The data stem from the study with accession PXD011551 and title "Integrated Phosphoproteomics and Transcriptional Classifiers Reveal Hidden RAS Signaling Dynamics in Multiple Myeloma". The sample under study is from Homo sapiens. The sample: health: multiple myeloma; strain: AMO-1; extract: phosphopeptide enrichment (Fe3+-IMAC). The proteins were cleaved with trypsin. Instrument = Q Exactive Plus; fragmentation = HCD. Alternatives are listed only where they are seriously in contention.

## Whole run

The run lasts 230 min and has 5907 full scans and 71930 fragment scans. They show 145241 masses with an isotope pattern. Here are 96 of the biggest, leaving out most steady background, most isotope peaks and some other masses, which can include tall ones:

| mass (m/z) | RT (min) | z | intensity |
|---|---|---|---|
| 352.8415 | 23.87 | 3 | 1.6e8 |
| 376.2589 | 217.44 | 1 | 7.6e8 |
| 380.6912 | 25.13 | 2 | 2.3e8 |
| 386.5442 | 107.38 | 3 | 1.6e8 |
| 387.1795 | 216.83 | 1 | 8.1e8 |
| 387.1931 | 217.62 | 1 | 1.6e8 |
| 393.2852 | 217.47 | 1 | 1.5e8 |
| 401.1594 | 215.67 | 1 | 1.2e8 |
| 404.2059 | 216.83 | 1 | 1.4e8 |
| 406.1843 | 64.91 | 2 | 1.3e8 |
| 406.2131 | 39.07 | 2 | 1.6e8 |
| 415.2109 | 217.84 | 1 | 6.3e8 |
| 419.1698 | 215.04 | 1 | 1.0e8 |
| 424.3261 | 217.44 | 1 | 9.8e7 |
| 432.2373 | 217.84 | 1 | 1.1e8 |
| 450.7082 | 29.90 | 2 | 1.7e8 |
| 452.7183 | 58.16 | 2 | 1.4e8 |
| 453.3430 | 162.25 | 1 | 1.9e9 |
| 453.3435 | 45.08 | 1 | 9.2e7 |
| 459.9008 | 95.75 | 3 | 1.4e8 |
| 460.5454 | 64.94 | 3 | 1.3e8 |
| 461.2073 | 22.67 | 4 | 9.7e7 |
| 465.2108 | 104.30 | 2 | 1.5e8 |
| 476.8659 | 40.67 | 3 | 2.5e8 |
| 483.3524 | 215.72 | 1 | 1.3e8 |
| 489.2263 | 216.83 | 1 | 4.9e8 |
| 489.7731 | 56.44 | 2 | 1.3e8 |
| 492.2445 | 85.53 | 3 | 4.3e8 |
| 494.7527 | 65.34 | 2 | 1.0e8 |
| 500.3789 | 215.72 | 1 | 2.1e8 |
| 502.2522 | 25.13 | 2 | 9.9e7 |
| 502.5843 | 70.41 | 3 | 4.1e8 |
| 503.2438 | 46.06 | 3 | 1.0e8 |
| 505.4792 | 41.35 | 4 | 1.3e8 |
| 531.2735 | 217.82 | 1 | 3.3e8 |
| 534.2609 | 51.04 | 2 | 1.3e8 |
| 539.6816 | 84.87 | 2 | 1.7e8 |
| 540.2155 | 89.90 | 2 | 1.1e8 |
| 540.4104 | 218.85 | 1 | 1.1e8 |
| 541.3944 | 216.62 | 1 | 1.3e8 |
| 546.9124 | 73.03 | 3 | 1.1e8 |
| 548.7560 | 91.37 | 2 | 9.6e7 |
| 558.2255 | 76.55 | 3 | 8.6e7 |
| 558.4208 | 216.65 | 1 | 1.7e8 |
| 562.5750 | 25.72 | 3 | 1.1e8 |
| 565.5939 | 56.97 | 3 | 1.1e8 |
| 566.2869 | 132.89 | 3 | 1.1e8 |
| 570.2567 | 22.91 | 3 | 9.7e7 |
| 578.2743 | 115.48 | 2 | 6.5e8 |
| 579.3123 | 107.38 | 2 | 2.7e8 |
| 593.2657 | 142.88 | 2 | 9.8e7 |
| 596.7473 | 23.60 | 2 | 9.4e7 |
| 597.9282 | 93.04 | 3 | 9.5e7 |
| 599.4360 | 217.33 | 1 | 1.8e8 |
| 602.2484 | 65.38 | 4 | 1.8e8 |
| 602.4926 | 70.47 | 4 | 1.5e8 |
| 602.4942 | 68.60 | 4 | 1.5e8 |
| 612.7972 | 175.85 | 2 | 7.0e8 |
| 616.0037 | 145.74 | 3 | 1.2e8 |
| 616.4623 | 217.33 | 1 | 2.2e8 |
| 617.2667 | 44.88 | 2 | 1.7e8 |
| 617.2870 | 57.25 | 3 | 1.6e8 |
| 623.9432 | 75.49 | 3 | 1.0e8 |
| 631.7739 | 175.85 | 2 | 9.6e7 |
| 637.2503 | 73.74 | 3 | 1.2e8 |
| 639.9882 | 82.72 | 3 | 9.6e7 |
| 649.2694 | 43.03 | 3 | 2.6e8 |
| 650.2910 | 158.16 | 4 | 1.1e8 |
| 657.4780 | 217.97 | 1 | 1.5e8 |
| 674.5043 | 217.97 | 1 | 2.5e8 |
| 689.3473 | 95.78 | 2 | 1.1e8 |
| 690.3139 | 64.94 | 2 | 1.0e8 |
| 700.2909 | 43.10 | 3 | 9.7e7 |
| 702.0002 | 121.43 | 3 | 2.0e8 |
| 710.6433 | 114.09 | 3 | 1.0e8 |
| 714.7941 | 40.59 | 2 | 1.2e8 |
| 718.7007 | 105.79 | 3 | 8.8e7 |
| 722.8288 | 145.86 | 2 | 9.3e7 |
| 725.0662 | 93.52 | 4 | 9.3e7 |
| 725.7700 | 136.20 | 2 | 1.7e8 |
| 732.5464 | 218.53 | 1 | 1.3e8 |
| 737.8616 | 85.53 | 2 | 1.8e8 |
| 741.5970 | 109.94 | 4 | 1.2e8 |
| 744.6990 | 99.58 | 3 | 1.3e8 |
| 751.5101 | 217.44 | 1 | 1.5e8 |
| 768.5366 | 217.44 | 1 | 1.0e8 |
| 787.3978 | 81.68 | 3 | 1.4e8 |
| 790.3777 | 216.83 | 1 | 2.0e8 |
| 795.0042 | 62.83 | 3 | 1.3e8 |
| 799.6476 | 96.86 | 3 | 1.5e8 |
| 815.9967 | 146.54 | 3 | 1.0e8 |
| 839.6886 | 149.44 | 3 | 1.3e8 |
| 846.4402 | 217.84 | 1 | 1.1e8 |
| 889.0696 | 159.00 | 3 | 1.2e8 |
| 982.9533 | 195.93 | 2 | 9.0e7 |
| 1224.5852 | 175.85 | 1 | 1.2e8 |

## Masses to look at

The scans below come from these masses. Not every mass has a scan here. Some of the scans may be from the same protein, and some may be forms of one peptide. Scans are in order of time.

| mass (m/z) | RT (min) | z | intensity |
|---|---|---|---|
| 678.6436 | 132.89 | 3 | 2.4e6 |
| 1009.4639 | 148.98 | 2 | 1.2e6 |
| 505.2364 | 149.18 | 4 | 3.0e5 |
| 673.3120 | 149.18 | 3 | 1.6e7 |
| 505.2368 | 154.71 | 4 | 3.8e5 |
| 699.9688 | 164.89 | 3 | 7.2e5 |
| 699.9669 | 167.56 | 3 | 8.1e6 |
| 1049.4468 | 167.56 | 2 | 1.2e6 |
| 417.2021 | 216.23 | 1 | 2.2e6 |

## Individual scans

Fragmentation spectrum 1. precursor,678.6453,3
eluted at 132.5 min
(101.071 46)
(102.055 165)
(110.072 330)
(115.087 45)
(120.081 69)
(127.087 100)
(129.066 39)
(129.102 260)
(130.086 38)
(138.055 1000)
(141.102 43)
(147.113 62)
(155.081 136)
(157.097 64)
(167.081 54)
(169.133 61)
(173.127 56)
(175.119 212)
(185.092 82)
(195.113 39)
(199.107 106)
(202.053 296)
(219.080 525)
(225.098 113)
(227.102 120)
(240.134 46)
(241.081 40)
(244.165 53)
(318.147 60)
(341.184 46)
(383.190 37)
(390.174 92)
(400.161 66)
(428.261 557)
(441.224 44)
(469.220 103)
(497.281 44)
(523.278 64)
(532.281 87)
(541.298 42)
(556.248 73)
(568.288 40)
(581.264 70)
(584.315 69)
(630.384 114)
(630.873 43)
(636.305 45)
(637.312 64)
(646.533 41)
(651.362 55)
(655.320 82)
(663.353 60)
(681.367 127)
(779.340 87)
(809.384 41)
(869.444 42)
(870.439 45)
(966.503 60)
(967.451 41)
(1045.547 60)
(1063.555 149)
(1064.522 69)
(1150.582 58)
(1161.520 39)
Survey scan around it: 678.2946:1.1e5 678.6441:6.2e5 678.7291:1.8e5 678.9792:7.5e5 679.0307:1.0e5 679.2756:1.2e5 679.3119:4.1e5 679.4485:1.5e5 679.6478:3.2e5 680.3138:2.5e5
Fragment matches: 175.119 y1 +R, 428.261 y4 +PGV, 779.340 y7 +PSS(ph), 390.174 y7++, 1161.520 y11, 581.264 y11++, 219.080 b2 +AM(ox), 318.147 b3 +V, 497.281 y5-H3PO4, 584.315 y6-H3PO4, 681.367 y7-H3PO4, 341.184 y7-H3PO4++, 869.444 y9-H3PO4, 966.503 y10-H3PO4, 1063.555 y11-H3PO4, 532.281 y11-H3PO4++, 1150.582 y12-H3PO4, 155.081 b2-CH4SO, 383.190 internal-PPST, 469.220 internal-SPFH, 110.072 H immonium, 120.081 F immonium
Shortlist:
1. AM(ox)VSPFHSPPSTPSS(ph)PGVR	fairly confident
2. AM(ox)VSPFHSPPSTPS(ph)SPGVR	doubtful
The site of the modification is ambiguous.

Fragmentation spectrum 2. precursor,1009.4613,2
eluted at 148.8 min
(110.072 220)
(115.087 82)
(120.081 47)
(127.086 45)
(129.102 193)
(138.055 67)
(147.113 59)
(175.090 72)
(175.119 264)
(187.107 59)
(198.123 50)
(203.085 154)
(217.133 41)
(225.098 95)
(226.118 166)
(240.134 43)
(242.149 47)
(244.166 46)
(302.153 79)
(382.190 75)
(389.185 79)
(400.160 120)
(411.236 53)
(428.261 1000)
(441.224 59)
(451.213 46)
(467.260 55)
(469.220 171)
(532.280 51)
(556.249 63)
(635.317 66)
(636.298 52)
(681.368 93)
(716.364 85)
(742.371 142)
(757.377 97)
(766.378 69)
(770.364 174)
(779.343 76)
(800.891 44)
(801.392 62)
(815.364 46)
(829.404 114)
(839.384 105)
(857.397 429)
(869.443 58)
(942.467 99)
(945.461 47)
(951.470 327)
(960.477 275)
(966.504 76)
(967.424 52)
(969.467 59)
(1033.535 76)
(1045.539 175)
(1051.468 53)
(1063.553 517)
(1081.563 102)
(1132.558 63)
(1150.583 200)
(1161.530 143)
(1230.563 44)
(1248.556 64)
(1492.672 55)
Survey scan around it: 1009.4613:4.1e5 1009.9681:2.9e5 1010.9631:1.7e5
Against scan 1, the neutral mass is about 16.01 Da lighter. Shared peaks include that scan's y1, y4, y7 and y11.
Fragment matches: 175.119 y1 +R, 428.261 y4 +PGV, 779.343 y7 +PSS(ph), 967.424 y9 +ST, 1161.530 y11 +PP, 1248.556 y12 +S, 203.085 b2 +AM, 302.153 b3 +V, 389.185 b4 +S, 770.364 b7 +PFH, 857.397 b8 +S, 411.236 y4-NH3, 681.368 y7-H3PO4, 869.443 y9-H3PO4, 966.504 y10-H3PO4, 1063.553 y11-H3PO4, 532.280 y11-H3PO4++, 1150.583 y12-H3PO4, 766.378 y15-H3PO4++, 839.384 b8-H2O, 175.090 a2, 742.371 a7, 829.404 a8, 960.477 prec-H3PO4++, 187.107 internal-VS, 225.098 internal-HS, 469.220 internal-SPFH, 110.072 H immonium, 120.081 F immonium
Shortlist:
1. AMVSPFHSPPSTPSS(ph)PGVR	fairly confident

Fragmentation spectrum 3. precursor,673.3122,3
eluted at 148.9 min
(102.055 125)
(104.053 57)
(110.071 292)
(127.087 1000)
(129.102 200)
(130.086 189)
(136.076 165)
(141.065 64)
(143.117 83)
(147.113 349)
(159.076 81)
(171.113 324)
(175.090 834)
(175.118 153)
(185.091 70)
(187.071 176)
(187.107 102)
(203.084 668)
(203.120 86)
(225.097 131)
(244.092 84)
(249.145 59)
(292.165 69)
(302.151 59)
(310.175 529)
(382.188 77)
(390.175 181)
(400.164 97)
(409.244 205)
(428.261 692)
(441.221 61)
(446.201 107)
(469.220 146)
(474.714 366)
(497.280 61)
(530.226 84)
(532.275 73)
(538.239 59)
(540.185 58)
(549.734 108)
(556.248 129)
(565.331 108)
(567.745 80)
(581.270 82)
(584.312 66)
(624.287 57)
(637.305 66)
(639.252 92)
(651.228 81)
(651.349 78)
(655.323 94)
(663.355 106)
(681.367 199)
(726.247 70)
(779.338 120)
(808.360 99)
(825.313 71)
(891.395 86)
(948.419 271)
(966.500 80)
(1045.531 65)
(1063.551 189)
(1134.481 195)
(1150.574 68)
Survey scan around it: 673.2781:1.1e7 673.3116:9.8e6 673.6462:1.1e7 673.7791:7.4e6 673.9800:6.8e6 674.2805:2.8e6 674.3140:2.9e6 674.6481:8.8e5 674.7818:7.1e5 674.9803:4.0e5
The same neutral mass as scan 2, in a different charge state and at about the same time. Shared peaks include scan 2's b2, b3, y1, y4 and y7.
Fragment matches: 175.118 y1 +R, 428.261 y4 +PGV, 779.338 y7 +PSS(ph), 390.175 y7++, 581.270 y11++, 203.084 b2 +AM, 302.151 b3 +V, 497.280 y5-H3PO4, 249.145 y5-H3PO4++, 584.312 y6-H3PO4, 681.367 y7-H3PO4, 966.500 y10-H3PO4, 1063.551 y11-H3PO4, 532.275 y11-H3PO4++, 1150.574 y12-H3PO4, 175.090 a2, 382.188 internal-PFH, 469.220 internal-SPFH, 104.053 M immonium, 110.071 H immonium
Shortlist:
1. AMVSPFHSPPSTPSS(ph)PGVR	fairly confident

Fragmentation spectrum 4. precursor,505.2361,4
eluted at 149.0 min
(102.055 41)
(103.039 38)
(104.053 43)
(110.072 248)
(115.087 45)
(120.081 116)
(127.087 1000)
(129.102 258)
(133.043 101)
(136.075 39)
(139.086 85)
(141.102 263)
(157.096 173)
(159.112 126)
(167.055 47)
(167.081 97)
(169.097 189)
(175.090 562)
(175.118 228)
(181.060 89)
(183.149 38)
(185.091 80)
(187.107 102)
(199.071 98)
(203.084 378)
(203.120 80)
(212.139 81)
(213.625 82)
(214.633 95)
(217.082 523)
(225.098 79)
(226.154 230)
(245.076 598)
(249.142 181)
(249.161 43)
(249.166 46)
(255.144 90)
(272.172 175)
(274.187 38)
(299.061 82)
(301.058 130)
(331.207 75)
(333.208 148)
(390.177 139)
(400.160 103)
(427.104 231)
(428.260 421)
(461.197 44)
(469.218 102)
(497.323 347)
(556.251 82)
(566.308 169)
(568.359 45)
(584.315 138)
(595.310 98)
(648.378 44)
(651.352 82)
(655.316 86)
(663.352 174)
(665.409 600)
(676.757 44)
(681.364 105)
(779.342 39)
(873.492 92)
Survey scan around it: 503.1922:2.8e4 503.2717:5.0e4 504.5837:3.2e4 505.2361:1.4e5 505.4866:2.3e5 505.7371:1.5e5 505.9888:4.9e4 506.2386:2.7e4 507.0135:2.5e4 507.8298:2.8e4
The same neutral mass as scan 3, in a different charge state and at about the same time. The peaks in common include scan 3's b2, y1, y4, y7 and y7++.
Fragment matches: 175.118 y1 +R, 274.187 y2 +V, 331.207 y3 +G, 428.260 y4 +P, 214.633 y4++, 779.342 y7 +PSS(ph), 390.177 y7++, 203.084 b2 +AM, 249.142 y5-H3PO4++, 584.315 y6-H3PO4, 681.364 y7-H3PO4, 175.090 a2, 469.218 internal-SPFH, 104.053 M immonium, 110.072 H immonium, 120.081 F immonium
Shortlist:
1. AMVSPFHSPPSTPSS(ph)PGVR	leaning
2. AMVSPFHSPPSTPS(ph)SPGVR	doubtful
The site of the modification is ambiguous.

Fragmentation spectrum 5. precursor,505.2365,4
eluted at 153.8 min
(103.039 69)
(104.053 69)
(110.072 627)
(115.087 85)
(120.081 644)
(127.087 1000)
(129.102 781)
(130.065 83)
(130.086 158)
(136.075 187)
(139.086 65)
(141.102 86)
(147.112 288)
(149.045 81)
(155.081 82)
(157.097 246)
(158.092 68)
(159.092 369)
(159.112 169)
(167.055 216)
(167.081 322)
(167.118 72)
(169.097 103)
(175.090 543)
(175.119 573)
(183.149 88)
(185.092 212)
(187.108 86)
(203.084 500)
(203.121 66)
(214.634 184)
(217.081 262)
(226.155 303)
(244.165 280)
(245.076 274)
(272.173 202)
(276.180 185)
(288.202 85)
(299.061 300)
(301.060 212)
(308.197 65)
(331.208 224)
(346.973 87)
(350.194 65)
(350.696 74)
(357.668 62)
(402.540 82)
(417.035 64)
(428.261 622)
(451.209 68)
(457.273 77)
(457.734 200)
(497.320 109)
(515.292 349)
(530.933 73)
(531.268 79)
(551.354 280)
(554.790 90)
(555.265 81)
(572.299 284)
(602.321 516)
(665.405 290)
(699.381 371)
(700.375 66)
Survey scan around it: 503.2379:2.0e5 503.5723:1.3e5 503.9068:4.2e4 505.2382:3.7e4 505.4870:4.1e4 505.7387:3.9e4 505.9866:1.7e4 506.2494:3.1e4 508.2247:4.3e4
Fragment matches: 175.119 y1 +R, 331.208 y3 +GV, 428.261 y4 +P, 214.634 y4++, 515.292 y5 +S, 602.321 y6 +S, 699.381 y7 +P, 350.194 y7++, 203.084 b2 +AM, 158.092 y1-NH3, 175.090 a2, 104.053 M immonium, 110.072 H immonium, 120.081 F immonium
Shortlist:
1. AMVSPFHS(ph)PPSTPSSPGVR	tentative
2. AMVS(ph)PFHSPPSTPSSPGVR	tentative
The site of the modification is ambiguous.

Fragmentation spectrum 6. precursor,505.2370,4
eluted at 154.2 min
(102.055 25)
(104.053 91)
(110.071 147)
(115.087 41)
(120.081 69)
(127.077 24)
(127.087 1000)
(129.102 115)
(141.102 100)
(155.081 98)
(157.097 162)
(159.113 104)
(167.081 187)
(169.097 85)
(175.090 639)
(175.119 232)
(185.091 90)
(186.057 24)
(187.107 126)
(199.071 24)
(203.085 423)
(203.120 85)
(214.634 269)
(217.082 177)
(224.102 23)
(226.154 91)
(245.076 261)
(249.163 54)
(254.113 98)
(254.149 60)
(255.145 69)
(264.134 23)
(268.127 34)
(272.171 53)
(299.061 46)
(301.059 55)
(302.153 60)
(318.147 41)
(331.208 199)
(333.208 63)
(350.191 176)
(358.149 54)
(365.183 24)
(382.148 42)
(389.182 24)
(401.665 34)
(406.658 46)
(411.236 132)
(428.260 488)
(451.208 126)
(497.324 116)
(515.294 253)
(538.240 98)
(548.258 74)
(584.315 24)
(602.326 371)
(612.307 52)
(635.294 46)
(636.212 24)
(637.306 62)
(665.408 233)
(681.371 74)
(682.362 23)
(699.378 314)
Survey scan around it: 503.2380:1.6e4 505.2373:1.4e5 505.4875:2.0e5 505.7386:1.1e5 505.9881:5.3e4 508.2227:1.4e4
Same neutral mass as scan 3, at another charge, but 5 min later. A modification may sit on another residue here, which would move the fragments between the two sites. Shared peaks include that scan's b2, b3, y1 and y4.
Fragment matches: 175.119 y1 +R, 331.208 y3 +GV, 428.260 y4 +P, 214.634 y4++, 515.294 y5 +S, 602.326 y6 +S, 699.378 y7 +P, 350.191 y7++, 203.085 b2 +AM, 302.153 b3 +V, 389.182 b4 +S, 411.236 y4-NH3, 584.315 y6-H2O, 681.371 y7-H2O, 175.090 a2, 127.087 internal-PG-CO, 129.102 internal-GV-CO, 155.081 internal-PG, 157.097 internal-GV, 159.113 internal-VS-CO, 167.081 internal-SP-H2O, 169.097 internal-VS-H2O, 185.091 internal-SP, 187.107 internal-VS, 254.149 internal-PGV, 318.147 internal-MVS, 104.053 M immonium, 110.071 H immonium, 120.081 F immonium
Shortlist:
1. AMVSPFHS(ph)PPSTPSSPGVR	leaning
2. AMVS(ph)PFHSPPSTPSSPGVR	doubtful
3. AMVSPFHSPPS(ph)TPSSPGVR	doubtful
The site of the modification is ambiguous.

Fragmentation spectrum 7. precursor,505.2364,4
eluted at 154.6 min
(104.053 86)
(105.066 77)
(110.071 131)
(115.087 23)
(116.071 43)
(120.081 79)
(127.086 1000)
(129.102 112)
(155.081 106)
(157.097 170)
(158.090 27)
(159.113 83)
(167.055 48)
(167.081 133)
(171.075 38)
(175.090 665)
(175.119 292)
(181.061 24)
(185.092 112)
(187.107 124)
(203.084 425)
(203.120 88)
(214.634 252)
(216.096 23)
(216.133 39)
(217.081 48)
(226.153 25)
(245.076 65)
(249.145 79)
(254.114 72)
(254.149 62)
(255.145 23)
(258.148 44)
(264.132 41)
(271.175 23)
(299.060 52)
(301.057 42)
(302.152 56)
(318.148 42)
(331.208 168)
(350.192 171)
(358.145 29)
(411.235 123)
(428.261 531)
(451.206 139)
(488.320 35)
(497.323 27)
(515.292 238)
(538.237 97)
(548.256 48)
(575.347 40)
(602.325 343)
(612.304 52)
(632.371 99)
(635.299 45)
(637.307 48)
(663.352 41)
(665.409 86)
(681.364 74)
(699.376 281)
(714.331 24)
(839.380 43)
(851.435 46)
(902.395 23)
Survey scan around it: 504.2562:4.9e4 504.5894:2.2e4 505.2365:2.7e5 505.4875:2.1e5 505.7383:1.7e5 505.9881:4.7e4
Fragment matches: 175.119 y1 +R, 331.208 y3 +GV, 428.261 y4 +P, 214.634 y4++, 515.292 y5 +S, 258.148 y5++, 602.325 y6 +S, 699.376 y7 +P, 350.192 y7++, 203.084 b2 +AM, 302.152 b3 +V, 158.090 y1-NH3, 411.235 y4-NH3, 249.145 y5-H2O++, 681.364 y7-H2O, 839.380 b8-H3PO4, 175.090 a2, 127.086 internal-PG-CO, 129.102 internal-GV-CO, 155.081 internal-PG, 157.097 internal-GV, 159.113 internal-VS-CO, 167.081 internal-SP-H2O, 185.092 internal-SP, 187.107 internal-VS, 254.149 internal-PGV, 318.148 internal-MVS, 104.053 M immonium, 110.071 H immonium, 120.081 F immonium
Shortlist:
1. AMVSPFHS(ph)PPSTPSSPGVR	tentative
2. AMVS(ph)PFHSPPSTPSSPGVR	tentative
3. AMVSPFHSPPST(ph)PSSPGVR	doubtful
4. AMVSPFHSPPS(ph)TPSSPGVR	doubtful
The site of the modification is ambiguous.

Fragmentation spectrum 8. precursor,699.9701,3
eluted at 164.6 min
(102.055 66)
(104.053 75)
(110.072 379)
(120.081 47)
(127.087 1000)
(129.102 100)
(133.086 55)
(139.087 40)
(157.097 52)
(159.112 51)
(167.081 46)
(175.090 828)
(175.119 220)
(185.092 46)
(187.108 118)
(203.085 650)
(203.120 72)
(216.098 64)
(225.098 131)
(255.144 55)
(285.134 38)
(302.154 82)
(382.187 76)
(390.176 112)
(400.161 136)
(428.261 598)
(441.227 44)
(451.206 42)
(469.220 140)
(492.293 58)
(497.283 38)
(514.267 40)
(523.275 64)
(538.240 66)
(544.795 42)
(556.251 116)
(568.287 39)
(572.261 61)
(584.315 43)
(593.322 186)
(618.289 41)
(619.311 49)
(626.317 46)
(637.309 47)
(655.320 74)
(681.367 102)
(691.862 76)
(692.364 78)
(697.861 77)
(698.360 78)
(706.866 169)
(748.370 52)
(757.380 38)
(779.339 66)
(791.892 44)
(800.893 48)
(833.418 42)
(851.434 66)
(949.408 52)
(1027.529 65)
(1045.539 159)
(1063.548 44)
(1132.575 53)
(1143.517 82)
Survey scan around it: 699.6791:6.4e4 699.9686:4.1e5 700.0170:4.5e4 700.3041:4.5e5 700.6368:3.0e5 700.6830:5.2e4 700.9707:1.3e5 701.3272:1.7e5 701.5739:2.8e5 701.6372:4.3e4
Fragment matches: 175.119 y1 +R, 428.261 y4 +PGV, 779.339 y7 +PSS(ph), 390.176 y7++, 203.085 b2 +AM, 302.154 b3 +V, 497.283 y5-H3PO4, 584.315 y6-H3PO4, 681.367 y7-H3PO4, 949.408 y9-H3PO4, 1143.517 y11-H3PO4, 572.261 y11-H3PO4++, 175.090 a2, 129.102 internal-GV-CO, 157.097 internal-GV, 159.112 internal-VS-CO, 167.081 internal-SP-H2O, 185.092 internal-SP, 187.108 internal-VS, 225.098 internal-HS, 285.134 internal-FH, 382.187 internal-PFH, 469.220 internal-SPFH, 104.053 M immonium, 110.072 H immonium, 120.081 F immonium
Shortlist:
1. AMVSPFHSPPST(ph)PSS(ph)PGVR	tentative
2. AMVSPFHSPPS(ph)TPSS(ph)PGVR	doubtful
3. AMVSPFHS(ph)PPSTPSS(ph)PGVR	doubtful
4. AMVSPFHSPPST(ph)PS(ph)SPGVR	doubtful
The site of the modification is ambiguous.

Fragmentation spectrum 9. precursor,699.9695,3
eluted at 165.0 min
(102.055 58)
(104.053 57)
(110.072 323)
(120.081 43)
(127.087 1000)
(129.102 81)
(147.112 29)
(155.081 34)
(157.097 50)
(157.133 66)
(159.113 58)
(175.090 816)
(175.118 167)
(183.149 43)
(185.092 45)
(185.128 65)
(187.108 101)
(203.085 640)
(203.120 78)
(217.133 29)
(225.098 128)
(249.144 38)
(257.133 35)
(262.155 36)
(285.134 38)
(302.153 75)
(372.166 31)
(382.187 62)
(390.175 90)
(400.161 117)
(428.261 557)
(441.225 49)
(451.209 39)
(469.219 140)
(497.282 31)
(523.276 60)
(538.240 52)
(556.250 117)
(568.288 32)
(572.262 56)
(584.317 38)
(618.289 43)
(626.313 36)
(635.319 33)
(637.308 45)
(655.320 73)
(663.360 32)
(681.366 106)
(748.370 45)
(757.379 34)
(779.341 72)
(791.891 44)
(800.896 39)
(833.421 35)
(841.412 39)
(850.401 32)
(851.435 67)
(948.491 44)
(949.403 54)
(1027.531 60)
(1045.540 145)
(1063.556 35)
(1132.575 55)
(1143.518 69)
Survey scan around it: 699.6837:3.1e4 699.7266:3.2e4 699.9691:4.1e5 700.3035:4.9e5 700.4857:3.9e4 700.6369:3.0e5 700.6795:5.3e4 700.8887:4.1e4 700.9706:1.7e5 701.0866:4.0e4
Against scan 3, the neutral mass is about 79.97 Da heavier. The peaks in common include scan 3's b2, b3, y1, y4, y7 and y7++.
Fragment matches: 175.118 y1 +R, 428.261 y4 +PGV, 779.341 y7 +PSS(ph), 390.175 y7++, 203.085 b2 +AM, 302.153 b3 +V, 497.282 y5-H3PO4, 249.144 y5-H3PO4++, 584.317 y6-H3PO4, 681.366 y7-H3PO4, 1143.518 y11-H3PO4, 572.262 y11-H3PO4++, 175.090 a2, 127.087 internal-PG-CO, 129.102 internal-GV-CO, 155.081 internal-PG, 157.097 internal-GV, 159.113 internal-VS-CO, 185.092 internal-SP, 187.108 internal-VS, 225.098 internal-HS, 285.134 internal-FH, 372.166 internal-FHS, 382.187 internal-PFH, 469.219 internal-SPFH, 104.053 M immonium, 110.072 H immonium, 120.081 F immonium
Shortlist:
1. AMVSPFHSPPST(ph)PSS(ph)PGVR	tentative
2. AMVSPFHSPPS(ph)TPSS(ph)PGVR	doubtful
3. AMVSPFHS(ph)PPSTPSS(ph)PGVR	doubtful
4. AMVS(ph)PFHSPPSTPSS(ph)PGVR	doubtful
The site of the modification is ambiguous.

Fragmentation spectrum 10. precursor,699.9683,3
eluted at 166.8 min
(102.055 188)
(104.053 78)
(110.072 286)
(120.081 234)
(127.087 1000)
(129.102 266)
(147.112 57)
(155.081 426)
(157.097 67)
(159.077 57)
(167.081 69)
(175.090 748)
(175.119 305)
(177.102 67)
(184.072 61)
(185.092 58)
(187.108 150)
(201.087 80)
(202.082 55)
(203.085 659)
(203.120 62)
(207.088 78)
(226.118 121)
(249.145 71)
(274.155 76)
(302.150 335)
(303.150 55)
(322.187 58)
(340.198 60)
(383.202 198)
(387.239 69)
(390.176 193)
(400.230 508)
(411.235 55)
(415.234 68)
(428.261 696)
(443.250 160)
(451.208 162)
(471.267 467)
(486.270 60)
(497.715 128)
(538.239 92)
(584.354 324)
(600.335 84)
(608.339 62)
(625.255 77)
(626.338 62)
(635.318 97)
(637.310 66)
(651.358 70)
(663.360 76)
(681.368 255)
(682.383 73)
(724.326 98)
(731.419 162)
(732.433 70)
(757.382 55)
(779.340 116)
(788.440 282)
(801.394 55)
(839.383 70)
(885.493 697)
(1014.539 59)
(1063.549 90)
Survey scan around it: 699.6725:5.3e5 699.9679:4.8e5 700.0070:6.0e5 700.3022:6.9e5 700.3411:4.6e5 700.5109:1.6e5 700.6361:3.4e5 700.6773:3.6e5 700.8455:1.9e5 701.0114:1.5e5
Compared with scan 3, the neutral mass is about 79.97 Da heavier. Recurring here: that scan's b2, b3, y1, y4, y7 and y7++.
Fragment matches: 175.119 y1 +R, 428.261 y4 +PGV, 779.340 y7 +PSS(ph), 390.176 y7++, 203.085 b2 +AM, 302.150 b3 +V, 411.235 y4-NH3, 249.145 y5-H3PO4++, 681.368 y7-H3PO4, 1063.549 y11-H3PO4, 839.383 b8-H3PO4, 175.090 a2, 274.155 a3, 104.053 M immonium, 110.072 H immonium, 120.081 F immonium
Shortlist:
1. AMVSPFHS(ph)PPSTPSS(ph)PGVR	tentative
2. AMVS(ph)PFHSPPSTPSS(ph)PGVR	doubtful
3. AMVSPFHS(ph)PPSTPS(ph)SPGVR	doubtful
The site of the modification is ambiguous.

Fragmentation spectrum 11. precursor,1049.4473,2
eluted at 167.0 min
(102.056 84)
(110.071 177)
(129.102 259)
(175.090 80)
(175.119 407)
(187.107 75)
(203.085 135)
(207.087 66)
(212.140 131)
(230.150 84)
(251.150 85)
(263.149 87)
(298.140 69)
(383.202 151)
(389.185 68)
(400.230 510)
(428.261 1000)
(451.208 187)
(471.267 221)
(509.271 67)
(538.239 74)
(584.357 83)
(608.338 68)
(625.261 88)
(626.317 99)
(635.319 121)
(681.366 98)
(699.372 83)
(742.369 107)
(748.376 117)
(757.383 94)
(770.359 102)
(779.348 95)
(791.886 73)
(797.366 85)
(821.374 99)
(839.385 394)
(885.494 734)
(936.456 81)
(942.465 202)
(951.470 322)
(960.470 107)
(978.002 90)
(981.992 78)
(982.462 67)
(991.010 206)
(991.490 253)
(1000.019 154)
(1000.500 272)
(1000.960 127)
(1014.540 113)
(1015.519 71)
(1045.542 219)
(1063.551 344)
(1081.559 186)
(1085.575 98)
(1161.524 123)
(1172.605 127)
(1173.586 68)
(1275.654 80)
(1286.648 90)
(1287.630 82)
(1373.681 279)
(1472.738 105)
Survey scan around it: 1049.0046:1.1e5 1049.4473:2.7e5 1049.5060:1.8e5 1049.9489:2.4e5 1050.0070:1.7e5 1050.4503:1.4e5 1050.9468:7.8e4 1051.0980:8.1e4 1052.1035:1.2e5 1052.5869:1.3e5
Compared with scan 3, the neutral mass is about 79.97 Da heavier. Shared peaks include scan 3's b2, y1, y4 and y7.
Fragment matches: 175.119 y1 +R, 428.261 y4 +PGV, 779.348 y7 +PSS(ph), 1161.524 y11, 203.085 b2 +AM, 389.185 b4 +VS, 770.359 b7 +PFH, 681.366 y7-H3PO4, 1063.551 y11-H3PO4, 839.385 b8-H3PO4, 175.090 a2, 742.369 a7, 110.071 H immonium
Shortlist:
1. AMVSPFHS(ph)PPSTPSS(ph)PGVR	tentative
2. AMVSPFHS(ph)PPST(ph)PSSPGVR	doubtful
3. AMVSPFHS(ph)PPS(ph)TPSSPGVR	doubtful
The site of the modification is ambiguous.

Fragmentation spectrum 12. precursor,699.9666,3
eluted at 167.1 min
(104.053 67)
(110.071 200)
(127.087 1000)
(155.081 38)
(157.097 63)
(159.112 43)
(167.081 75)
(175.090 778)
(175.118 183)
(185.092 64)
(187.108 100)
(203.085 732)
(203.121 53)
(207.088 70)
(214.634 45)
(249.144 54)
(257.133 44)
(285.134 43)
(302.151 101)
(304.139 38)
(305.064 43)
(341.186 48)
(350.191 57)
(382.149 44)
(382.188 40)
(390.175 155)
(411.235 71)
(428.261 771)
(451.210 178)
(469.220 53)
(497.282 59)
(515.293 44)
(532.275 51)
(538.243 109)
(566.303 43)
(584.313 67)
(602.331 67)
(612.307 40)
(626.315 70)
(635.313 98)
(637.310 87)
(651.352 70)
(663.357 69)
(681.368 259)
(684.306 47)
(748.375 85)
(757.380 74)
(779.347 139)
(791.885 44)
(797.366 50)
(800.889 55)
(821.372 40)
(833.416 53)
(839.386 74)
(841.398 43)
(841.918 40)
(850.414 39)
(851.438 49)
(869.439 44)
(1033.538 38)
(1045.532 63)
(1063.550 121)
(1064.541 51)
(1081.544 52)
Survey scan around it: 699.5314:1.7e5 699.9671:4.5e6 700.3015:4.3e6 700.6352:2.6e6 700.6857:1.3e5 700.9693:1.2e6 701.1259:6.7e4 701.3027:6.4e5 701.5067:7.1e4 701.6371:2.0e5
Relative to scan 3, this peptide measures about 79.96 Da heavier. The peaks in common include that scan's b2, b3, y1, y4, y7 and y7++.
Fragment matches: 175.118 y1 +R, 428.261 y4 +PGV, 214.634 y4++, 779.347 y7 +PSS(ph), 390.175 y7++, 203.085 b2 +AM, 302.151 b3 +V, 411.235 y4-NH3, 497.282 y5-H3PO4, 249.144 y5-H3PO4++, 584.313 y6-H3PO4, 681.368 y7-H3PO4, 341.186 y7-H3PO4++, 869.439 y9-H3PO4, 1063.550 y11-H3PO4, 532.275 y11-H3PO4++, 684.306 y13-H3PO4++, 839.386 b8-H3PO4, 175.090 a2, 127.087 internal-PG-CO, 155.081 internal-PG, 157.097 internal-GV, 159.112 internal-VS-CO, 167.081 internal-SP-H2O, 185.092 internal-SP, 187.108 internal-VS, 285.134 internal-FH, 305.064 internal-HS(ph), 382.188 internal-PFH, 469.220 internal-SPFH, 104.053 M immonium, 110.071 H immonium
Shortlist:
1. AMVSPFHS(ph)PPSTPSS(ph)PGVR	tentative
2. AMVSPFHS(ph)PPSTPS(ph)SPGVR	doubtful
The site of the modification is ambiguous.

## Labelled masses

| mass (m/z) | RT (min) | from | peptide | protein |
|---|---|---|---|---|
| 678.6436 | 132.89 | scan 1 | AM(ox)VSPFHSPPSTPSS(ph)PGVR (site uncertain) | RCSD1 |
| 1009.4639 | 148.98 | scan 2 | AMVSPFHSPPSTPSS(ph)PGVR | RCSD1 |
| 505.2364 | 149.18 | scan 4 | AMVSPFHSPPSTPSS(ph)PGVR (site uncertain) | RCSD1 |
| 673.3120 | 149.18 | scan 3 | AMVSPFHSPPSTPSS(ph)PGVR | RCSD1 |
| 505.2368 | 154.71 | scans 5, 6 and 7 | AMVSPFHS(ph)PPSTPSSPGVR (site uncertain) | RCSD1 |
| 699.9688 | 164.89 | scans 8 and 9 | AMVSPFHSPPST(ph)PSS(ph)PGVR (site uncertain) | RCSD1 |
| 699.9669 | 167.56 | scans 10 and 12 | AMVSPFHS(ph)PPSTPSS(ph)PGVR (site uncertain) | RCSD1 |
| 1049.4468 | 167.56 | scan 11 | AMVSPFHS(ph)PPSTPSS(ph)PGVR (site uncertain) | RCSD1 |
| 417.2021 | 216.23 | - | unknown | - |